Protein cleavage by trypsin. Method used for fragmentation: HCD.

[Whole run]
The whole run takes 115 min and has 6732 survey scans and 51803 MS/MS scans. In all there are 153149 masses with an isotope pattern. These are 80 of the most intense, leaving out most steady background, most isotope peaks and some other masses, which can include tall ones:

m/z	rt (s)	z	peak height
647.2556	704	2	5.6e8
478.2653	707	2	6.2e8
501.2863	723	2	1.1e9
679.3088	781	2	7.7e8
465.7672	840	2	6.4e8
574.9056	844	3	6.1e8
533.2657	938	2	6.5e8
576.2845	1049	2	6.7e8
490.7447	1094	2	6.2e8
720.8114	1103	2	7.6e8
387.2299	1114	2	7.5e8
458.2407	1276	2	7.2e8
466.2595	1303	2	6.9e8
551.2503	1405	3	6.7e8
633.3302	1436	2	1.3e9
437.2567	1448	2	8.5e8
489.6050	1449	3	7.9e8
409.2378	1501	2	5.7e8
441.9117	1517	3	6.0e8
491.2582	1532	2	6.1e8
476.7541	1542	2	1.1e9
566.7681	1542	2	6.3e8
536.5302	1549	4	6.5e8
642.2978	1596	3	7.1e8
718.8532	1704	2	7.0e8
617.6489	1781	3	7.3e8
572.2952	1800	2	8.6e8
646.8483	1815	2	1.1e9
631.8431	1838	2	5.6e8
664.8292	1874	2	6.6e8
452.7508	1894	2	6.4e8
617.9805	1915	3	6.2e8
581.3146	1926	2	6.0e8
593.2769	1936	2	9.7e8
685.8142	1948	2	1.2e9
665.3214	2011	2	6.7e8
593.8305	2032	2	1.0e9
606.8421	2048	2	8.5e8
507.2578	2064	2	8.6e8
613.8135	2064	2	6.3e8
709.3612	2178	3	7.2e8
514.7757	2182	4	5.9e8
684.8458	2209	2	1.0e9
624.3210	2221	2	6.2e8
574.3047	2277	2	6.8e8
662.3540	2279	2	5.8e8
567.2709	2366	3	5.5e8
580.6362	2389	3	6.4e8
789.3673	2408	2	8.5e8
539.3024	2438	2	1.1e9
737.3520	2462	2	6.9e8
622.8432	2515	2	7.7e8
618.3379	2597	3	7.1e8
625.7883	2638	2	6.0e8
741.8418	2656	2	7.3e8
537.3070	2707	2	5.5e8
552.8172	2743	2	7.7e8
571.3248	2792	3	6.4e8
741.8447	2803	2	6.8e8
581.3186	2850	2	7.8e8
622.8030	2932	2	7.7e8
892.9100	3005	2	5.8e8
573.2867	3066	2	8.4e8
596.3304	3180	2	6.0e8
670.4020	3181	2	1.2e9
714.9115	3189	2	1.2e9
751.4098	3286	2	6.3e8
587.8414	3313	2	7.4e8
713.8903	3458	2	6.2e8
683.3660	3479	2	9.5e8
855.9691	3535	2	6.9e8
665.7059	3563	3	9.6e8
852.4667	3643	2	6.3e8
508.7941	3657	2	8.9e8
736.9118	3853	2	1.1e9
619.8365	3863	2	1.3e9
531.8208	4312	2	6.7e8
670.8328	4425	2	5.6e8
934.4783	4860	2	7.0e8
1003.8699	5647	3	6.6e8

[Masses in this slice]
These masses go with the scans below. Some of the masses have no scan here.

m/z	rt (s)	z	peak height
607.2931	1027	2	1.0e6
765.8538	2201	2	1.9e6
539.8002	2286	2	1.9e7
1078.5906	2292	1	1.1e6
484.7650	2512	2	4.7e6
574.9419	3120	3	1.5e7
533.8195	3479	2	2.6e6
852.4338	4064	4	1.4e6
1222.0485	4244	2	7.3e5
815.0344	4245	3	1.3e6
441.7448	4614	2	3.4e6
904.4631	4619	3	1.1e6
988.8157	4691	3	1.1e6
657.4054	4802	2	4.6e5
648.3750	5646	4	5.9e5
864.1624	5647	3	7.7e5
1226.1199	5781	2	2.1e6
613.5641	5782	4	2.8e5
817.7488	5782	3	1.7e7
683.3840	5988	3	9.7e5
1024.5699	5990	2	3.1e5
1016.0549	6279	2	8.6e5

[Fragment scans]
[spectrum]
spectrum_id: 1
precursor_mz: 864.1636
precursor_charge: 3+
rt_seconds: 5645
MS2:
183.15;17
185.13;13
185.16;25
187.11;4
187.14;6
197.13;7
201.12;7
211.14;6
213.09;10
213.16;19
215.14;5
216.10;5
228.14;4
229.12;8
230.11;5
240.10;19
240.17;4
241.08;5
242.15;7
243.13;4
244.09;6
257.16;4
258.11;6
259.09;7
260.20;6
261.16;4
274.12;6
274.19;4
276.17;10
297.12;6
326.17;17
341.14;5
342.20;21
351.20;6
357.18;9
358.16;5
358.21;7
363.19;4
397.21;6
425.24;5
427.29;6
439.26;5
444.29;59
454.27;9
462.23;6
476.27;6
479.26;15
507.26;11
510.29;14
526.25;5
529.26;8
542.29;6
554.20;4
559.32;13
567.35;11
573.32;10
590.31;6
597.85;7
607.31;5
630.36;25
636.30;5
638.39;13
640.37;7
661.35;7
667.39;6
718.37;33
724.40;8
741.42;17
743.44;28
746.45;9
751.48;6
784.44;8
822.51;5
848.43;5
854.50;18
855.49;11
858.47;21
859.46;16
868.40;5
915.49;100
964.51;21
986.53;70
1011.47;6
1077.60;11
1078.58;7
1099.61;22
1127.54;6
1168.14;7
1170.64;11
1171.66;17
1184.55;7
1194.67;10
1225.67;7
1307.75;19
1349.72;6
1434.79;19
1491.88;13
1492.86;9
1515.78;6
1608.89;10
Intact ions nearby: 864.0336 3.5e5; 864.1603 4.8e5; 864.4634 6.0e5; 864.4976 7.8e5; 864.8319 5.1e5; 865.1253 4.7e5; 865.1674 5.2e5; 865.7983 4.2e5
Peaks accounted for:
mz,ion
274.19,y2 +VR
444.29,y4 +GL
559.32,y5 +D
630.36,y6 +A
743.44,y7 +L
858.47,y8 +D
915.49,y9 +G
986.53,y10 +A
1099.61,y11 +I
1170.64,y12 +A
1608.89,y16
213.16,b2 +IV
342.20,b3 +E
741.42,b7
854.50,b8 +L
1194.67,b11 +KPD
597.85,b11^2
1307.75,b12 +I
1491.88,b14 +IA
746.45,b14^2
257.16,y2-NH3
542.29,y5-NH3
724.40,b7-NH3
185.16,a2
185.13,int AL
187.14,int LT-CO
197.13,int LT-H2O
201.12,int VE-CO
213.09,int PD
215.14,int LT
216.10,int TN
229.12,int VE
242.15,int IAG
243.13,int EL
244.09,int AGD
326.17,int PDI
357.18,int IAGD
439.26,int PDII
454.27,int LKPD
510.29,int PDIIA
Likeliest peptide: IVELTNALKPDIIAIAGDLADGLVR
Match probability: 99%

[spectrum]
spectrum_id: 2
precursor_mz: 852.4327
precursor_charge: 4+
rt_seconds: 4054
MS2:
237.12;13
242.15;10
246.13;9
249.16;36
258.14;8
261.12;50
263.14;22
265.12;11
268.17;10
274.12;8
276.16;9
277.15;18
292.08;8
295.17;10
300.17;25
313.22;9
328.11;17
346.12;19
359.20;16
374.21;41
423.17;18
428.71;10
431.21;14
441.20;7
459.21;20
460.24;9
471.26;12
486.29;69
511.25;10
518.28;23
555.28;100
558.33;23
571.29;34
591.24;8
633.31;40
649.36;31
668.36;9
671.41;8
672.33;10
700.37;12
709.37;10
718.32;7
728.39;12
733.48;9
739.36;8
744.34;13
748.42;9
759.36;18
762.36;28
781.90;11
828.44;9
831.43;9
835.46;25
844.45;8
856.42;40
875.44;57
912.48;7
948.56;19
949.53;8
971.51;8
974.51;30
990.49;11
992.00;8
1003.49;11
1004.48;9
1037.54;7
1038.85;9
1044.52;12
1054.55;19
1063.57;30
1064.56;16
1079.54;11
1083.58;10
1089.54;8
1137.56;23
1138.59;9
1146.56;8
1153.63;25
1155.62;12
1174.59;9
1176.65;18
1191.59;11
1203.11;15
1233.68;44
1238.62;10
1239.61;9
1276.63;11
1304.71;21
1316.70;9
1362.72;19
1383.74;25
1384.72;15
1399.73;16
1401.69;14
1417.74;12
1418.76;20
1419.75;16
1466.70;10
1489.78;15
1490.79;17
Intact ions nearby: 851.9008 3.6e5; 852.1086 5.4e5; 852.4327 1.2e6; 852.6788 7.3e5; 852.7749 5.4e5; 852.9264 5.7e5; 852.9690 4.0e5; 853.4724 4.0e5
Peaks accounted for:
mz,ion
359.20,y3 +SPR
571.29,y5 +PD
672.33,y6 +T
759.36,y7 +S
856.42,y8 +P
428.71,y8^2
1003.49,y9 +F
1383.74,y13
277.15,b2 +YL
1466.70,b12
1137.56,b20-NH3^2
249.16,a2
Likeliest peptide: YLYTMTDHQTLVLYSGHPLGLFPSTPDSPR
Match probability: 90%
Probably mixed in: TLANAGLDLSVYPLEK/2 at m/z 852.47, with y2 276.16, b5 471.26, y4 486.29, y5 649.36, y6 748.42, y7 835.46, y9 1063.57, y11 1233.68, y12 1304.71, y13 1418.76, y14 1489.78

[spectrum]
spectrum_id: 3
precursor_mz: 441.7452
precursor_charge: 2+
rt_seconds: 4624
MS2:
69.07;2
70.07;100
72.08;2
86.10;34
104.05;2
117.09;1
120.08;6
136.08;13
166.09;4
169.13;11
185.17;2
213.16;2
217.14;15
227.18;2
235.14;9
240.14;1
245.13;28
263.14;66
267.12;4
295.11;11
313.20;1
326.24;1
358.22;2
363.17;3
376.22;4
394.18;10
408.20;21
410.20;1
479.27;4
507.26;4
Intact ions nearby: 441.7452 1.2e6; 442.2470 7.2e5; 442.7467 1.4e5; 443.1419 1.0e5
Peaks accounted for:
mz,ion
166.09,y1 +F
263.14,y2 +P
376.22,y3 +I
245.13,b2 +IM
408.20,b3 +Y
507.26,b4 +V
217.14,a2
479.27,a4
185.17,int VI-CO
213.16,int VI
267.12,int MY-CO
295.11,int MY
394.18,int MYV
70.07,P immonium
72.08,V immonium
86.10,L/I immonium
104.05,M immonium
120.08,F immonium
136.08,Y immonium
Likeliest peptide: IMYVIPF
Match probability: 95%

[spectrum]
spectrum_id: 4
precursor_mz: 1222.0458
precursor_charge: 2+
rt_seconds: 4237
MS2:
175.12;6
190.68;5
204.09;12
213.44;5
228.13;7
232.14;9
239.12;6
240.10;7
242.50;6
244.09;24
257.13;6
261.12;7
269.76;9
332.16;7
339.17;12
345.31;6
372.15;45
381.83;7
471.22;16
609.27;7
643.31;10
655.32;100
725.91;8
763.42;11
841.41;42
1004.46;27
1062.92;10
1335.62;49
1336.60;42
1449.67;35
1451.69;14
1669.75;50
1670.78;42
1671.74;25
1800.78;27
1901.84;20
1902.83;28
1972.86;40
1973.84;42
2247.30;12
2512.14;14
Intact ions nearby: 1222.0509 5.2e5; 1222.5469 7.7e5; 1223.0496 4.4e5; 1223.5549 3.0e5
Peaks accounted for:
mz,ion
175.12,y1 +R
232.14,y2 +G
655.32,y5 +PYY
841.41,y6 +W
1004.46,y7 +Y
1335.62,y10 +PYA
1449.67,y11 +N
1669.75,y13 +GY
1800.78,y14 +M
1901.84,y15 +T
1972.86,y16 +A
244.09,b2 +DQ
372.15,b3 +Q
471.22,b4 +V
643.31,b6 +AT
228.13,int QV
257.13,int QQ
332.16,int PYA
1902.83,y15 iso1
Likeliest peptide: DQQVATMGYNPYAYWPYYGR
Match probability: 99%

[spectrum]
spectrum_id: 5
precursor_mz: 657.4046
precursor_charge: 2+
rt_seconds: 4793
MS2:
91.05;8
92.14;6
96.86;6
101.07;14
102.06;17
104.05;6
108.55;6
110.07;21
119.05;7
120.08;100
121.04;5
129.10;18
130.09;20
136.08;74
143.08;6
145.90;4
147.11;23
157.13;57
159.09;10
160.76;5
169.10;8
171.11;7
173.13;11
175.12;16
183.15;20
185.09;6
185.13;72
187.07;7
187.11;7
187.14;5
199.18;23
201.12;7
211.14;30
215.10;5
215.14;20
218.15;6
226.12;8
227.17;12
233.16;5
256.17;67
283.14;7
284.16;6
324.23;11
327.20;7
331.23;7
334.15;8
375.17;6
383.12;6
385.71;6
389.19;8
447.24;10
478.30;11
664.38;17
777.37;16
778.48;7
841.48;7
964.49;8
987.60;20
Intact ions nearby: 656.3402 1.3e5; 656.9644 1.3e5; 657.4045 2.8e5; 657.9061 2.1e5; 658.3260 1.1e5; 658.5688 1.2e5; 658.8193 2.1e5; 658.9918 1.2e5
Peaks accounted for:
mz,ion
147.11,y1 +K
218.15,y2 +A
331.23,y3 +I
478.30,y4 +F
664.38,y5 +W
987.60,y8 +PII
185.13,b2 +AL
256.17,b3 +A
327.20,b4 +A
129.10,y1-H2O
130.09,y1-NH3
201.12,y2-NH3
157.13,a2
143.08,int AA
169.10,int AP
183.15,int PI-CO
199.18,int II-CO
211.14,int PI
227.17,int II
324.23,int PII
334.15,int WF
447.24,int IWF
120.08,F immonium
159.09,W immonium
Likeliest peptide: ALAAPIIWFIAK
Match probability: 99%

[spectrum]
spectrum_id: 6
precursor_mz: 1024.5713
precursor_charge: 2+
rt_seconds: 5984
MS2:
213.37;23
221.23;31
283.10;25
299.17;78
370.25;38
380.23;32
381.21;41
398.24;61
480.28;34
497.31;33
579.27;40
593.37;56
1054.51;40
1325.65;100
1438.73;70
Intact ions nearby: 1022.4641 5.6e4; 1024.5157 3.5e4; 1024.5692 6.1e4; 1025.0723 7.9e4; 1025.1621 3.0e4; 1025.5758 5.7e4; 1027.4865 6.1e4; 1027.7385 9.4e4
Peaks accounted for:
mz,ion
579.27,y5
1054.51,y9
1325.65,y12 +GTL
1438.73,y13 +L
299.17,b3 +QGL
398.24,b4 +V
497.31,b5 +V
380.23,b4-H2O
381.21,b4-NH3
480.28,b5-NH3
593.37,b6-NH3
Likeliest peptide: QGLVVLLGTLAQYIDSTEK
Match probability: 90%

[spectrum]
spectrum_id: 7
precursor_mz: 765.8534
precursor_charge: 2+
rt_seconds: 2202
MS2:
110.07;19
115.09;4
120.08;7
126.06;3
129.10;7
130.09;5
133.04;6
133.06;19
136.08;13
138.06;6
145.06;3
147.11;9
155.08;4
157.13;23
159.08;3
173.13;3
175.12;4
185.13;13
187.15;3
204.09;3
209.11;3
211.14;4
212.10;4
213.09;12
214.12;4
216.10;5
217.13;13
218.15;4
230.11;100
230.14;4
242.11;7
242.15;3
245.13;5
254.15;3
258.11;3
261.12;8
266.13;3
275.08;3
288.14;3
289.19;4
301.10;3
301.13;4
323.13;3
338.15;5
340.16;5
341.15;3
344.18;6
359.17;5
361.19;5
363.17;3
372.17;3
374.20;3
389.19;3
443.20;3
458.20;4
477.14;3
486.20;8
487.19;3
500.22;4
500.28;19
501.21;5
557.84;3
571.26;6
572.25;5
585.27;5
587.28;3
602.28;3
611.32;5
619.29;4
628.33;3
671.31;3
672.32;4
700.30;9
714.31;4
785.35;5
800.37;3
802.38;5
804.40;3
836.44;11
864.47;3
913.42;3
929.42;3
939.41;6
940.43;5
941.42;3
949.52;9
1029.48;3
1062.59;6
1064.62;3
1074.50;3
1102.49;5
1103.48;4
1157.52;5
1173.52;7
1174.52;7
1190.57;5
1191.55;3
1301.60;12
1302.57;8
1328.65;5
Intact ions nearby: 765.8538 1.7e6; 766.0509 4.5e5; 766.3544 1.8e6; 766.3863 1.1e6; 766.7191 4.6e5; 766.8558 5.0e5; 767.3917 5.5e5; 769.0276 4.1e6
Peaks accounted for:
mz,ion
133.06,y1 +N
230.11,y2 +P
800.37,y7
929.42,y8 +E
145.06,b2 +SG
242.11,b3 +P
802.38,b8
939.41,b9 +H
1102.49,b10 +Y
1173.52,b11 +A
587.28,b11^2
1301.60,b12 +Q
212.10,y2-H2O
213.09,y2-NH3
340.16,y3-H2O
341.15,y3-NH3
486.20,b5-NH3
585.27,b6-NH3
714.31,b7-NH3
785.35,b8-NH3
214.12,a3
1074.50,a10
338.15,int EAH
359.17,int PFN
361.19,int FNV
363.17,int YAQ
372.17,int AHY
443.20,int AHYA
501.21,int EAHY
110.07,H immonium
120.08,F immonium
136.08,Y immonium
1174.52,b11 iso1
Likeliest peptide: SGPFNVEAHYAQPN
Match probability: 99%

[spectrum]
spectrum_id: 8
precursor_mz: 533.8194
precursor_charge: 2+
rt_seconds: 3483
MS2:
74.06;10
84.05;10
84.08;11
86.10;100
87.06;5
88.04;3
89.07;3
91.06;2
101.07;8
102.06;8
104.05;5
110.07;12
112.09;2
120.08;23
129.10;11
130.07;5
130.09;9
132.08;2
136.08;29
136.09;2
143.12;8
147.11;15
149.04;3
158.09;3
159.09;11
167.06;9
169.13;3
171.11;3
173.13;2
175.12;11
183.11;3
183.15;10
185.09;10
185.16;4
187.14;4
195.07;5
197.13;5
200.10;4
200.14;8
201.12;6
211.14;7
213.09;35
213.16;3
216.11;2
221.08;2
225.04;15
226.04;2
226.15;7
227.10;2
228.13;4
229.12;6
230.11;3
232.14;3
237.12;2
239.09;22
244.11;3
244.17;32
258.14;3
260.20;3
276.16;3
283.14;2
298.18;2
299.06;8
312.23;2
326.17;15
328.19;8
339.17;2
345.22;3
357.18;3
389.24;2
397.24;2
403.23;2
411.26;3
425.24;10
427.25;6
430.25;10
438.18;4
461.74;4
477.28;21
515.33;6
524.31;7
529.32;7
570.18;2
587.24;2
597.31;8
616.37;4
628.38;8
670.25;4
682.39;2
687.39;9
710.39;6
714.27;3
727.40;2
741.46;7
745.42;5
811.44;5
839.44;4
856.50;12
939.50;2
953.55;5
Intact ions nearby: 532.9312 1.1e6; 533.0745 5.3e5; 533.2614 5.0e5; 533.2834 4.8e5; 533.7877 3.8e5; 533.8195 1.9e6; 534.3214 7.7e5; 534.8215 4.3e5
Peaks accounted for:
mz,ion
147.11,y1 +K
244.17,y2 +P
430.25,y3 +W
529.32,y4 +V
628.38,y5 +V
741.46,y6 +I
856.50,y7 +D
953.55,y8 +P
477.28,y8^2
211.14,b2 +LP
326.17,b3 +D
129.10,y1-H2O
130.09,y1-NH3
226.15,y2-H2O
183.15,a2
298.18,a3
312.23,int IVV
328.19,int DIV
425.24,int PDIV
427.25,int DIVV
524.31,int PDIVV
710.39,int PDIVVW
84.08,K-NH3 immonium
86.10,L/I immonium
88.04,D immonium
159.09,W immonium
Likeliest peptide: LPDIVVWPK
Match probability: 99%

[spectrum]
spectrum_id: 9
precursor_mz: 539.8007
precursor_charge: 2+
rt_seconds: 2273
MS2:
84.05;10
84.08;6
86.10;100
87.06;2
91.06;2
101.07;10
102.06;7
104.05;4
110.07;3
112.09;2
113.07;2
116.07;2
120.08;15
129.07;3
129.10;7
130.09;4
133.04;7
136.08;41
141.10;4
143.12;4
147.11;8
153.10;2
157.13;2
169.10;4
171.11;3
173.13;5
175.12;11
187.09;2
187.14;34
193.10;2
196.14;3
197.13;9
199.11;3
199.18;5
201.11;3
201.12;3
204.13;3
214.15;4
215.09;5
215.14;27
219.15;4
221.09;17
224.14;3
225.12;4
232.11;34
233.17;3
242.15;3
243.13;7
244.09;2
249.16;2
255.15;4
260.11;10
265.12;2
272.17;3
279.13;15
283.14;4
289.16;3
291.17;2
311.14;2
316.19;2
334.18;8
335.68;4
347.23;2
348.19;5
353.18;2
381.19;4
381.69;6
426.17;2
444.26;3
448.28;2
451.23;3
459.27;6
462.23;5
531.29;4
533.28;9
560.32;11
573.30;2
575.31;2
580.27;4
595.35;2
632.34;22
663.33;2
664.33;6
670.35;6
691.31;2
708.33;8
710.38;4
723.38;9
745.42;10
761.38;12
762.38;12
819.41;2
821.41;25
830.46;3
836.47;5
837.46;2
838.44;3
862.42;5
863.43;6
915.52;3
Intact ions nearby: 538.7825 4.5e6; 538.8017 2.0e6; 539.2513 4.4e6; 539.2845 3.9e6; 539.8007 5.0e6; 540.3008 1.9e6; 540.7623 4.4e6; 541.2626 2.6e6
Peaks accounted for:
mz,ion
147.11,y1 +K
204.13,y2 +G
291.17,y3 +S
348.19,y4 +G
462.23,y5 +N
575.31,y6 +L
632.34,y7 +G
745.42,y8 +I
915.52,y10 +GL
221.09,b2 +YG
334.18,b3 +L
129.10,y1-H2O
130.09,y1-NH3
193.10,a2
531.29,parent-NH3^2
84.08,K-NH3 immonium
86.10,L/I immonium
87.06,N immonium
136.08,Y immonium
Likeliest peptide: YGLIGLNGSGK
Match probability: 99%
Probably mixed in: ELLYTGNLR/2 at m/z 539.80, with y1 175.12, b2 243.13, y4 459.27, y5 560.32, y6 723.38, y7 836.47

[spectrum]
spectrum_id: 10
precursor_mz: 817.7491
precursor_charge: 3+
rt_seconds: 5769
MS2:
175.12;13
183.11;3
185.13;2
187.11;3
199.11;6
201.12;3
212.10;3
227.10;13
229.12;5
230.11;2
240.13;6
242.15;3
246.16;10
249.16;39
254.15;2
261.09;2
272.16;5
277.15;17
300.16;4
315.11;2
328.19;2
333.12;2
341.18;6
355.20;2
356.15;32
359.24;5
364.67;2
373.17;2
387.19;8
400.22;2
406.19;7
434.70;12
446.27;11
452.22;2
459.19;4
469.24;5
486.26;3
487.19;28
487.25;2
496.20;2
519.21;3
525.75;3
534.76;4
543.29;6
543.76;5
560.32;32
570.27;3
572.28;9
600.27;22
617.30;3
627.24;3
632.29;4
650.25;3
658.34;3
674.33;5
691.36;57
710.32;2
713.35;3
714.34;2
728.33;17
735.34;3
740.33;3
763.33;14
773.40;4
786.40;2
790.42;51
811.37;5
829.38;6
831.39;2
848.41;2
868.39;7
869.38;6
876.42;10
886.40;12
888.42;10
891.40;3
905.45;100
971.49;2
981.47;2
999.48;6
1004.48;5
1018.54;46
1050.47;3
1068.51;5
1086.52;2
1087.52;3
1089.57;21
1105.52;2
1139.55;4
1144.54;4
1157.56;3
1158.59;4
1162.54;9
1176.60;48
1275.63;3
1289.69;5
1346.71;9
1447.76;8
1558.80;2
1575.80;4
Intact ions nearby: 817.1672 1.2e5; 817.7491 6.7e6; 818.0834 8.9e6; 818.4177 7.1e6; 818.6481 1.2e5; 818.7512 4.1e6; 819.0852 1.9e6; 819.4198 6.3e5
Peaks accounted for:
mz,ion
175.12,y1 +R
246.16,y2 +A
359.24,y3 +I
446.27,y4 +S
560.32,y5 +N
691.36,y6 +M
790.42,y7 +V
905.45,y8 +D
1018.54,y9 +I
1089.57,y10 +A
1176.60,y11 +S
1289.69,y12 +I
1346.71,y13 +G
1447.76,y14 +T
277.15,b2 +IY
632.29,b5 +PEE
763.33,b6 +M
876.42,b7 +I
1004.48,b8 +Q
1105.52,b9 +T
1162.54,b10 +G
1275.63,b11 +I
543.29,y5-NH3
674.33,y6-NH3
773.40,y7-NH3
888.42,y8-NH3
1158.59,y11-H2O
1558.80,y15-NH3
1087.52,b9-H2O
1144.54,b10-H2O
249.16,a2
735.34,a6
183.11,int IS-H2O
185.13,int AI
199.11,int PE-CO
201.12,int IS
212.10,int QT-H2O
227.10,int PE
230.11,int QT
242.15,int IQ
254.15,int TGI-H2O
261.09,int EM
272.16,int TGI
300.16,int AID
315.11,int MNS-H2O
328.19,int IDV
333.12,int MNS
356.15,int PEE
387.19,int SAID
400.22,int IQTG
487.19,int PEEM
519.21,int YPEE
600.27,int PEEMI
728.33,int PEEMIQ
Likeliest peptide: IYPEEMIQTGISAIDVMNSIAR
Match probability: 99%

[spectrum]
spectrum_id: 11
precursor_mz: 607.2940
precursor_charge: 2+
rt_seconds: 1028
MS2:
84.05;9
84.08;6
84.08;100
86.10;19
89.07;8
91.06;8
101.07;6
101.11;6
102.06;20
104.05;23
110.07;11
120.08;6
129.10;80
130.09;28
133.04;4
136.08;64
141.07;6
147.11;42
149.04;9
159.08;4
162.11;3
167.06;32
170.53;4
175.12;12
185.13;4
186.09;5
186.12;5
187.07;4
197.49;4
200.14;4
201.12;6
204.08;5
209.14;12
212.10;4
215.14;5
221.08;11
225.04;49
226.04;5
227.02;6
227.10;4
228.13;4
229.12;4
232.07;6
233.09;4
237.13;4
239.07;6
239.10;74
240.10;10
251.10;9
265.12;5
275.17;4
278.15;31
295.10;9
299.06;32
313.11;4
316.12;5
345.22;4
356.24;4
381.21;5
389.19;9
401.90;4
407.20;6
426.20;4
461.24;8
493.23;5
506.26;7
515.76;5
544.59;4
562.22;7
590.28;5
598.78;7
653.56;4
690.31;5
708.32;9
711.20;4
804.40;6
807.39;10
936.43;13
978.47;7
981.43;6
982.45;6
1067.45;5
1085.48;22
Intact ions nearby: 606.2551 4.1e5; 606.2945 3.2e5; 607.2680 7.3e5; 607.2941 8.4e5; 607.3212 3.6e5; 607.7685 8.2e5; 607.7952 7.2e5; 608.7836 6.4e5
Peaks accounted for:
mz,ion
147.11,y1 +K
278.15,y2 +M
407.20,y3 +E
506.26,y4 +V
1085.48,y9
186.12,b2 +KG
708.32,b6
807.39,b7 +V
936.43,b8 +E
129.10,y1-H2O
130.09,y1-NH3
389.19,y3-H2O
426.20,b4-H2O
690.31,b6-H2O
101.11,a1
598.78,parent-NH3^2
493.23,int ETYV
84.05,E-H2O immonium
84.08,K-NH3 immonium
102.06,E immonium
104.05,M immonium
136.08,Y immonium
Likeliest peptide: KGEETYVEMK
Match probability: 99%

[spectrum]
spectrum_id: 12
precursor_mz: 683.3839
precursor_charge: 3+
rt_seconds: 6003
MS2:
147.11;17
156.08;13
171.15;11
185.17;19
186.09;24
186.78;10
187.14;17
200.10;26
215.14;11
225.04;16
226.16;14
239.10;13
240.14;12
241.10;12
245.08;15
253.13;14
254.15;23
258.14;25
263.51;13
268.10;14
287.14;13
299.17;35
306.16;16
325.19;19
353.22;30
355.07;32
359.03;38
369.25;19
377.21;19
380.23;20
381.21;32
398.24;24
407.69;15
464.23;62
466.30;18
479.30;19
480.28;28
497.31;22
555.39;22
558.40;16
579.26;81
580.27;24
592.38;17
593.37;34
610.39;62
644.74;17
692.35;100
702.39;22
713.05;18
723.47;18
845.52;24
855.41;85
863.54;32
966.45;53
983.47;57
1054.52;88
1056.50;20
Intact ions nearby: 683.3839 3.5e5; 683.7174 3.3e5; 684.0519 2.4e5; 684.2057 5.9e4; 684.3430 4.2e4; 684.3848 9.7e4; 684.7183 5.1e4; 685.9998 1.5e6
The same neutral mass as scan 6, in a different charge state and at about the same time. The peaks in common include that scan's b3, b4, b5, y5 and y9.
Peaks accounted for:
mz,ion
147.11,y1 +K
377.21,y3 +TE
464.23,y4 +S
579.26,y5 +D
692.35,y6 +I
855.41,y7 +Y
983.47,y8 +Q
1054.52,y9 +A
186.09,b2 +QG
299.17,b3 +L
398.24,b4 +V
497.31,b5 +V
610.39,b6 +L
723.47,b7 +L
258.14,y2-H2O
966.45,y8-NH3
380.23,b4-H2O
381.21,b4-NH3
479.30,b5-H2O
480.28,b5-NH3
592.38,b6-H2O
593.37,b6-NH3
863.54,b9-H2O
187.14,int TL-CO
200.10,int AQ
215.14,int TL
369.25,int GLVV
Likeliest peptide: QGLVVLLGTLAQYIDSTEK
Match probability: 99%

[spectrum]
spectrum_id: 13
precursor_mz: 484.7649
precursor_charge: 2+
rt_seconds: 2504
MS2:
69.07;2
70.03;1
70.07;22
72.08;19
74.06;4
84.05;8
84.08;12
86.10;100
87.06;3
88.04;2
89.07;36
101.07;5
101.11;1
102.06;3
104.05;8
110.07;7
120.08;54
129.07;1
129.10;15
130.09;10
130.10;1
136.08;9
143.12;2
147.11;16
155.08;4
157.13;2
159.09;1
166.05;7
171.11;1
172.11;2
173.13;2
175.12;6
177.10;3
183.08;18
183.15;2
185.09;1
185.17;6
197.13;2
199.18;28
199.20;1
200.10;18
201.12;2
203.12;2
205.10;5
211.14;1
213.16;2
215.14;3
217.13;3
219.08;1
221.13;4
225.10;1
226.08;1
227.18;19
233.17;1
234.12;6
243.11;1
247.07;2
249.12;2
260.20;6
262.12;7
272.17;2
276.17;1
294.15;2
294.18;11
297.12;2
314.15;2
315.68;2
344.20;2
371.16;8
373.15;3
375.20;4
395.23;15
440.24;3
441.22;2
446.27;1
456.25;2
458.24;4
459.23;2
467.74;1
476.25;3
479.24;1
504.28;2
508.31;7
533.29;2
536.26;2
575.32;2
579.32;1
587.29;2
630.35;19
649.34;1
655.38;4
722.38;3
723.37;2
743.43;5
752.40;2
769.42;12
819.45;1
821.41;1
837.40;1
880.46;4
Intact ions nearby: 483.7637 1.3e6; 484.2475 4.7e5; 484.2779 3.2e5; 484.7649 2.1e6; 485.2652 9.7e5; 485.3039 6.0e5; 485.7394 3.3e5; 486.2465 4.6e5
Peaks accounted for:
mz,ion
147.11,y1 +K
294.18,y2 +F
395.23,y3 +T
508.31,y4 +L
655.38,y5 +F
769.42,y6 +N
200.10,b2 +AQ
314.15,b3 +N
129.10,y1-H2O
130.09,y1-NH3
276.17,y2-H2O
752.40,y6-NH3
880.46,y7-NH3
440.24,y7-H2O^2
183.08,b2-NH3
297.12,b3-NH3
172.11,a2
476.25,parent-NH3^2
197.13,int LT-H2O
215.14,int LT
221.13,int TF-CO
234.12,int NF-CO
243.11,int QN
249.12,int TF
262.12,int NF
375.20,int NFL
74.06,T immonium
84.05,Q-NH3 immonium
84.08,K-NH3 immonium
86.10,L/I immonium
87.06,N immonium
101.07,Q immonium
101.11,K immonium
120.08,F immonium
Likeliest peptide: AQNFLTFK
Match probability: 99%

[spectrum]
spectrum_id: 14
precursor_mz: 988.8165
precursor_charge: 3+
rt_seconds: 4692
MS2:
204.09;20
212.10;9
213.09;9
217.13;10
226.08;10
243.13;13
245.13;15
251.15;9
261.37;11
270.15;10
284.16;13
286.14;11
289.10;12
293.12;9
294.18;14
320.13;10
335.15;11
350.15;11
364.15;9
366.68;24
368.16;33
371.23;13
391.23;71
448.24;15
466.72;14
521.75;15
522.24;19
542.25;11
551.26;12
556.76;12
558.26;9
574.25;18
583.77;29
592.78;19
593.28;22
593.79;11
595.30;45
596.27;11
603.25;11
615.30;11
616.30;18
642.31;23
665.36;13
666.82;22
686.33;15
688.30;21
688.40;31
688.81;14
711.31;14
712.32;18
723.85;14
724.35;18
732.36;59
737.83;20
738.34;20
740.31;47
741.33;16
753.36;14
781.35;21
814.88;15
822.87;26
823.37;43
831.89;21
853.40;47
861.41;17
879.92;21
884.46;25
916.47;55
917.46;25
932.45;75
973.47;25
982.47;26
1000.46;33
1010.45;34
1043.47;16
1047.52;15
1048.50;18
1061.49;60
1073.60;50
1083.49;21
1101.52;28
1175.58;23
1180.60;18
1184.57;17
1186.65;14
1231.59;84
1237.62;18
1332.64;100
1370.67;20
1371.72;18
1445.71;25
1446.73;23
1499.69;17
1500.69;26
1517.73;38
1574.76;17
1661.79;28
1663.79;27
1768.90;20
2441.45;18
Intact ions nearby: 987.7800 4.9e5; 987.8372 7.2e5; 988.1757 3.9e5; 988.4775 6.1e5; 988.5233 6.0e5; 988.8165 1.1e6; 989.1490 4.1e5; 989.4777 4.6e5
Peaks accounted for:
mz,ion
335.15,y2 +C(cam)R
448.24,y3 +L
595.30,y4 +F
732.36,y5 +H
366.68,y5^2
861.41,y6 +E
932.45,y7 +A
466.72,y7^2
1061.49,y8 +E
1231.59,y10 +GL
616.30,y10^2
1332.64,y11 +T
666.82,y11^2
1445.71,y12 +I
1574.76,y13 +E
1661.79,y14 +S
1180.60,y20^2
603.25,b6
740.31,b7 +H
853.40,b8 +I
1000.46,b9 +F
1101.52,b10 +T
551.26,b10^2
1517.73,b14
1184.57,b22^2
1043.47,y8-H2O
522.24,y8-H2O^2
822.87,y14-NH3^2
973.47,y17-NH3^2
1083.49,b10-H2O
542.25,b10-H2O^2
592.78,b11-H2O^2
593.28,b11-NH3^2
642.31,b12-H2O^2
1370.67,b13-H2O
686.33,b13-NH3^2
1499.69,b14-H2O
1500.69,b14-NH3
1175.58,b22-H2O^2
712.32,a7
982.47,parent-NH3^3
243.13,int EI
251.15,int HI
289.10,int C(cam)Q
823.37,y14-NH3^2 iso1
Likeliest peptide: AAC(cam)QTAHIFTTVSEITGLEAEHFLC(cam)R at M+2
Match probability: 99%

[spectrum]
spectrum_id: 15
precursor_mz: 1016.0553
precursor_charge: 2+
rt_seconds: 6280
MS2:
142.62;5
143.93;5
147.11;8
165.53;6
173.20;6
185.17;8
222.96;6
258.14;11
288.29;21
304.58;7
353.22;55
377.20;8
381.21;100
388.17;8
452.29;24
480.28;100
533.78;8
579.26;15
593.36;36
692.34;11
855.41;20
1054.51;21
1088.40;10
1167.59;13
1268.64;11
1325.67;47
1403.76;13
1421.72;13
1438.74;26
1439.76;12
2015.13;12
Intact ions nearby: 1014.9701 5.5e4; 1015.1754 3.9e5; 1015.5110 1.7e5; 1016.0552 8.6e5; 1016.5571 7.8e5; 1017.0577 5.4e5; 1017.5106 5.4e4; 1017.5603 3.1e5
Compared with scan 6, the neutral mass is about 17.03 Da lighter. Recurring here: that scan's y5, y9, y12 and y13. Moved by the same mass: scan 6's b4 to 381.21, b5 to 480.28.
Peaks accounted for:
mz,ion
147.11,y1 +K
377.20,y3 +TE
579.26,y5 +DS
692.34,y6 +I
855.41,y7 +Y
1054.51,y9 +AQ
1167.59,y10 +L
1268.64,y11 +T
1325.67,y12 +G
1438.74,y13 +L
381.21,b4
480.28,b5 +V
593.36,b6 +L
258.14,y2-H2O
1421.72,y13-NH3
353.22,a4
452.29,a5
Likeliest peptide: (pyro)-QGLVVLLGTLAQYIDSTEK
Match probability: 99%

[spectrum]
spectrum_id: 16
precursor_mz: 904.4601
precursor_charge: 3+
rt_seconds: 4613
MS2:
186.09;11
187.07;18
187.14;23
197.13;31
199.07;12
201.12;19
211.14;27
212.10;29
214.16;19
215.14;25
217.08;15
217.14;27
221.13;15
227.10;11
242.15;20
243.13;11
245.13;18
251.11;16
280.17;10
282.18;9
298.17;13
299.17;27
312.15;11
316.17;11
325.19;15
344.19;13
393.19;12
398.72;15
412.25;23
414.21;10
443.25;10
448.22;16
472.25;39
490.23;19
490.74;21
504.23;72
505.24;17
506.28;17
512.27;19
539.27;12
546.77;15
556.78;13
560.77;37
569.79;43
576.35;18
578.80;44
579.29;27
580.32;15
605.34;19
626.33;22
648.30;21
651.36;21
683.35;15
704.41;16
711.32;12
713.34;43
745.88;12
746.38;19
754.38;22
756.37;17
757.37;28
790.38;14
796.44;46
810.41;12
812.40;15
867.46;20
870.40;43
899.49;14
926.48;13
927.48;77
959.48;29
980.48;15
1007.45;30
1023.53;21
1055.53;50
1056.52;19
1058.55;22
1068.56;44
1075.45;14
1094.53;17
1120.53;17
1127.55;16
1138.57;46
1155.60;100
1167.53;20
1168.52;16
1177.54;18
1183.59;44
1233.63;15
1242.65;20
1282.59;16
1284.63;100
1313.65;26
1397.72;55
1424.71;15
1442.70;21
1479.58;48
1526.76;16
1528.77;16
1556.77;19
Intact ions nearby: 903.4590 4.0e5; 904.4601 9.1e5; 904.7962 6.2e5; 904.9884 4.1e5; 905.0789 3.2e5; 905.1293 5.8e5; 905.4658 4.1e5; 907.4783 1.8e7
Peaks accounted for:
mz,ion
448.22,y4
505.24,y5 +G
713.34,y7 +HA
812.40,y8 +V
959.48,y9 +F
1058.55,y10 +V
1155.60,y11 +P
1313.65,y13 +GT
1442.70,y14 +E
217.08,b2 +DT
472.25,b4 +VR
683.35,b6 +PN
796.44,b7 +L
398.72,b7^2
927.48,b8 +M
1055.53,b9 +Q
578.80,b10^2 +T
1556.77,b14
1068.56,b19^2
186.09,y2-H2O
187.07,y2-NH3
1424.71,y14-H2O
199.07,b2-H2O
1138.57,b10-H2O
569.79,b10-H2O^2
626.33,b11-H2O^2
316.17,int PFA
325.19,int PNL
580.32,int PVFVH
Likeliest peptide: DTVRPNLMQTLEGTPVFVHAGPFAN
Match probability: 99%

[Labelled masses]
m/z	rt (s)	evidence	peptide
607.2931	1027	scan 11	KGEETYVEMK
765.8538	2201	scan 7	SGPFNVEAHYAQPN
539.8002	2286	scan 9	YGLIGLNGSGK
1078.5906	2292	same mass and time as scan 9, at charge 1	YGLIGLNGSGK
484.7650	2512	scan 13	AQNFLTFK
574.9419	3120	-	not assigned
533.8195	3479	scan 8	LPDIVVWPK
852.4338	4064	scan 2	YLYTMTDHQTLVLYSGHPLGLFPSTPDSPR
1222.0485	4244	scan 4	DQQVATMGYNPYAYWPYYGR
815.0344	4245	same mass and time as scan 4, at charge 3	DQQVATMGYNPYAYWPYYGR
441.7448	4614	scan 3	IMYVIPF
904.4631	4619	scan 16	DTVRPNLMQTLEGTPVFVHAGPFAN
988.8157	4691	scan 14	AAC(cam)QTAHIFTTVSEITGLEAEHFLC(cam)R at M+2
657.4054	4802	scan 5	ALAAPIIWFIAK
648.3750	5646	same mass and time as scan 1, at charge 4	IVELTNALKPDIIAIAGDLADGLVR
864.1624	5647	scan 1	IVELTNALKPDIIAIAGDLADGLVR
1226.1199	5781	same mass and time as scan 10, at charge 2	IYPEEMIQTGISAIDVMNSIAR
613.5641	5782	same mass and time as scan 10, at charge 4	IYPEEMIQTGISAIDVMNSIAR
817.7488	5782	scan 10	IYPEEMIQTGISAIDVMNSIAR
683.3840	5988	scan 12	QGLVVLLGTLAQYIDSTEK
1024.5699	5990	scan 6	QGLVVLLGTLAQYIDSTEK
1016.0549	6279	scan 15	(pyro)-QGLVVLLGTLAQYIDSTEK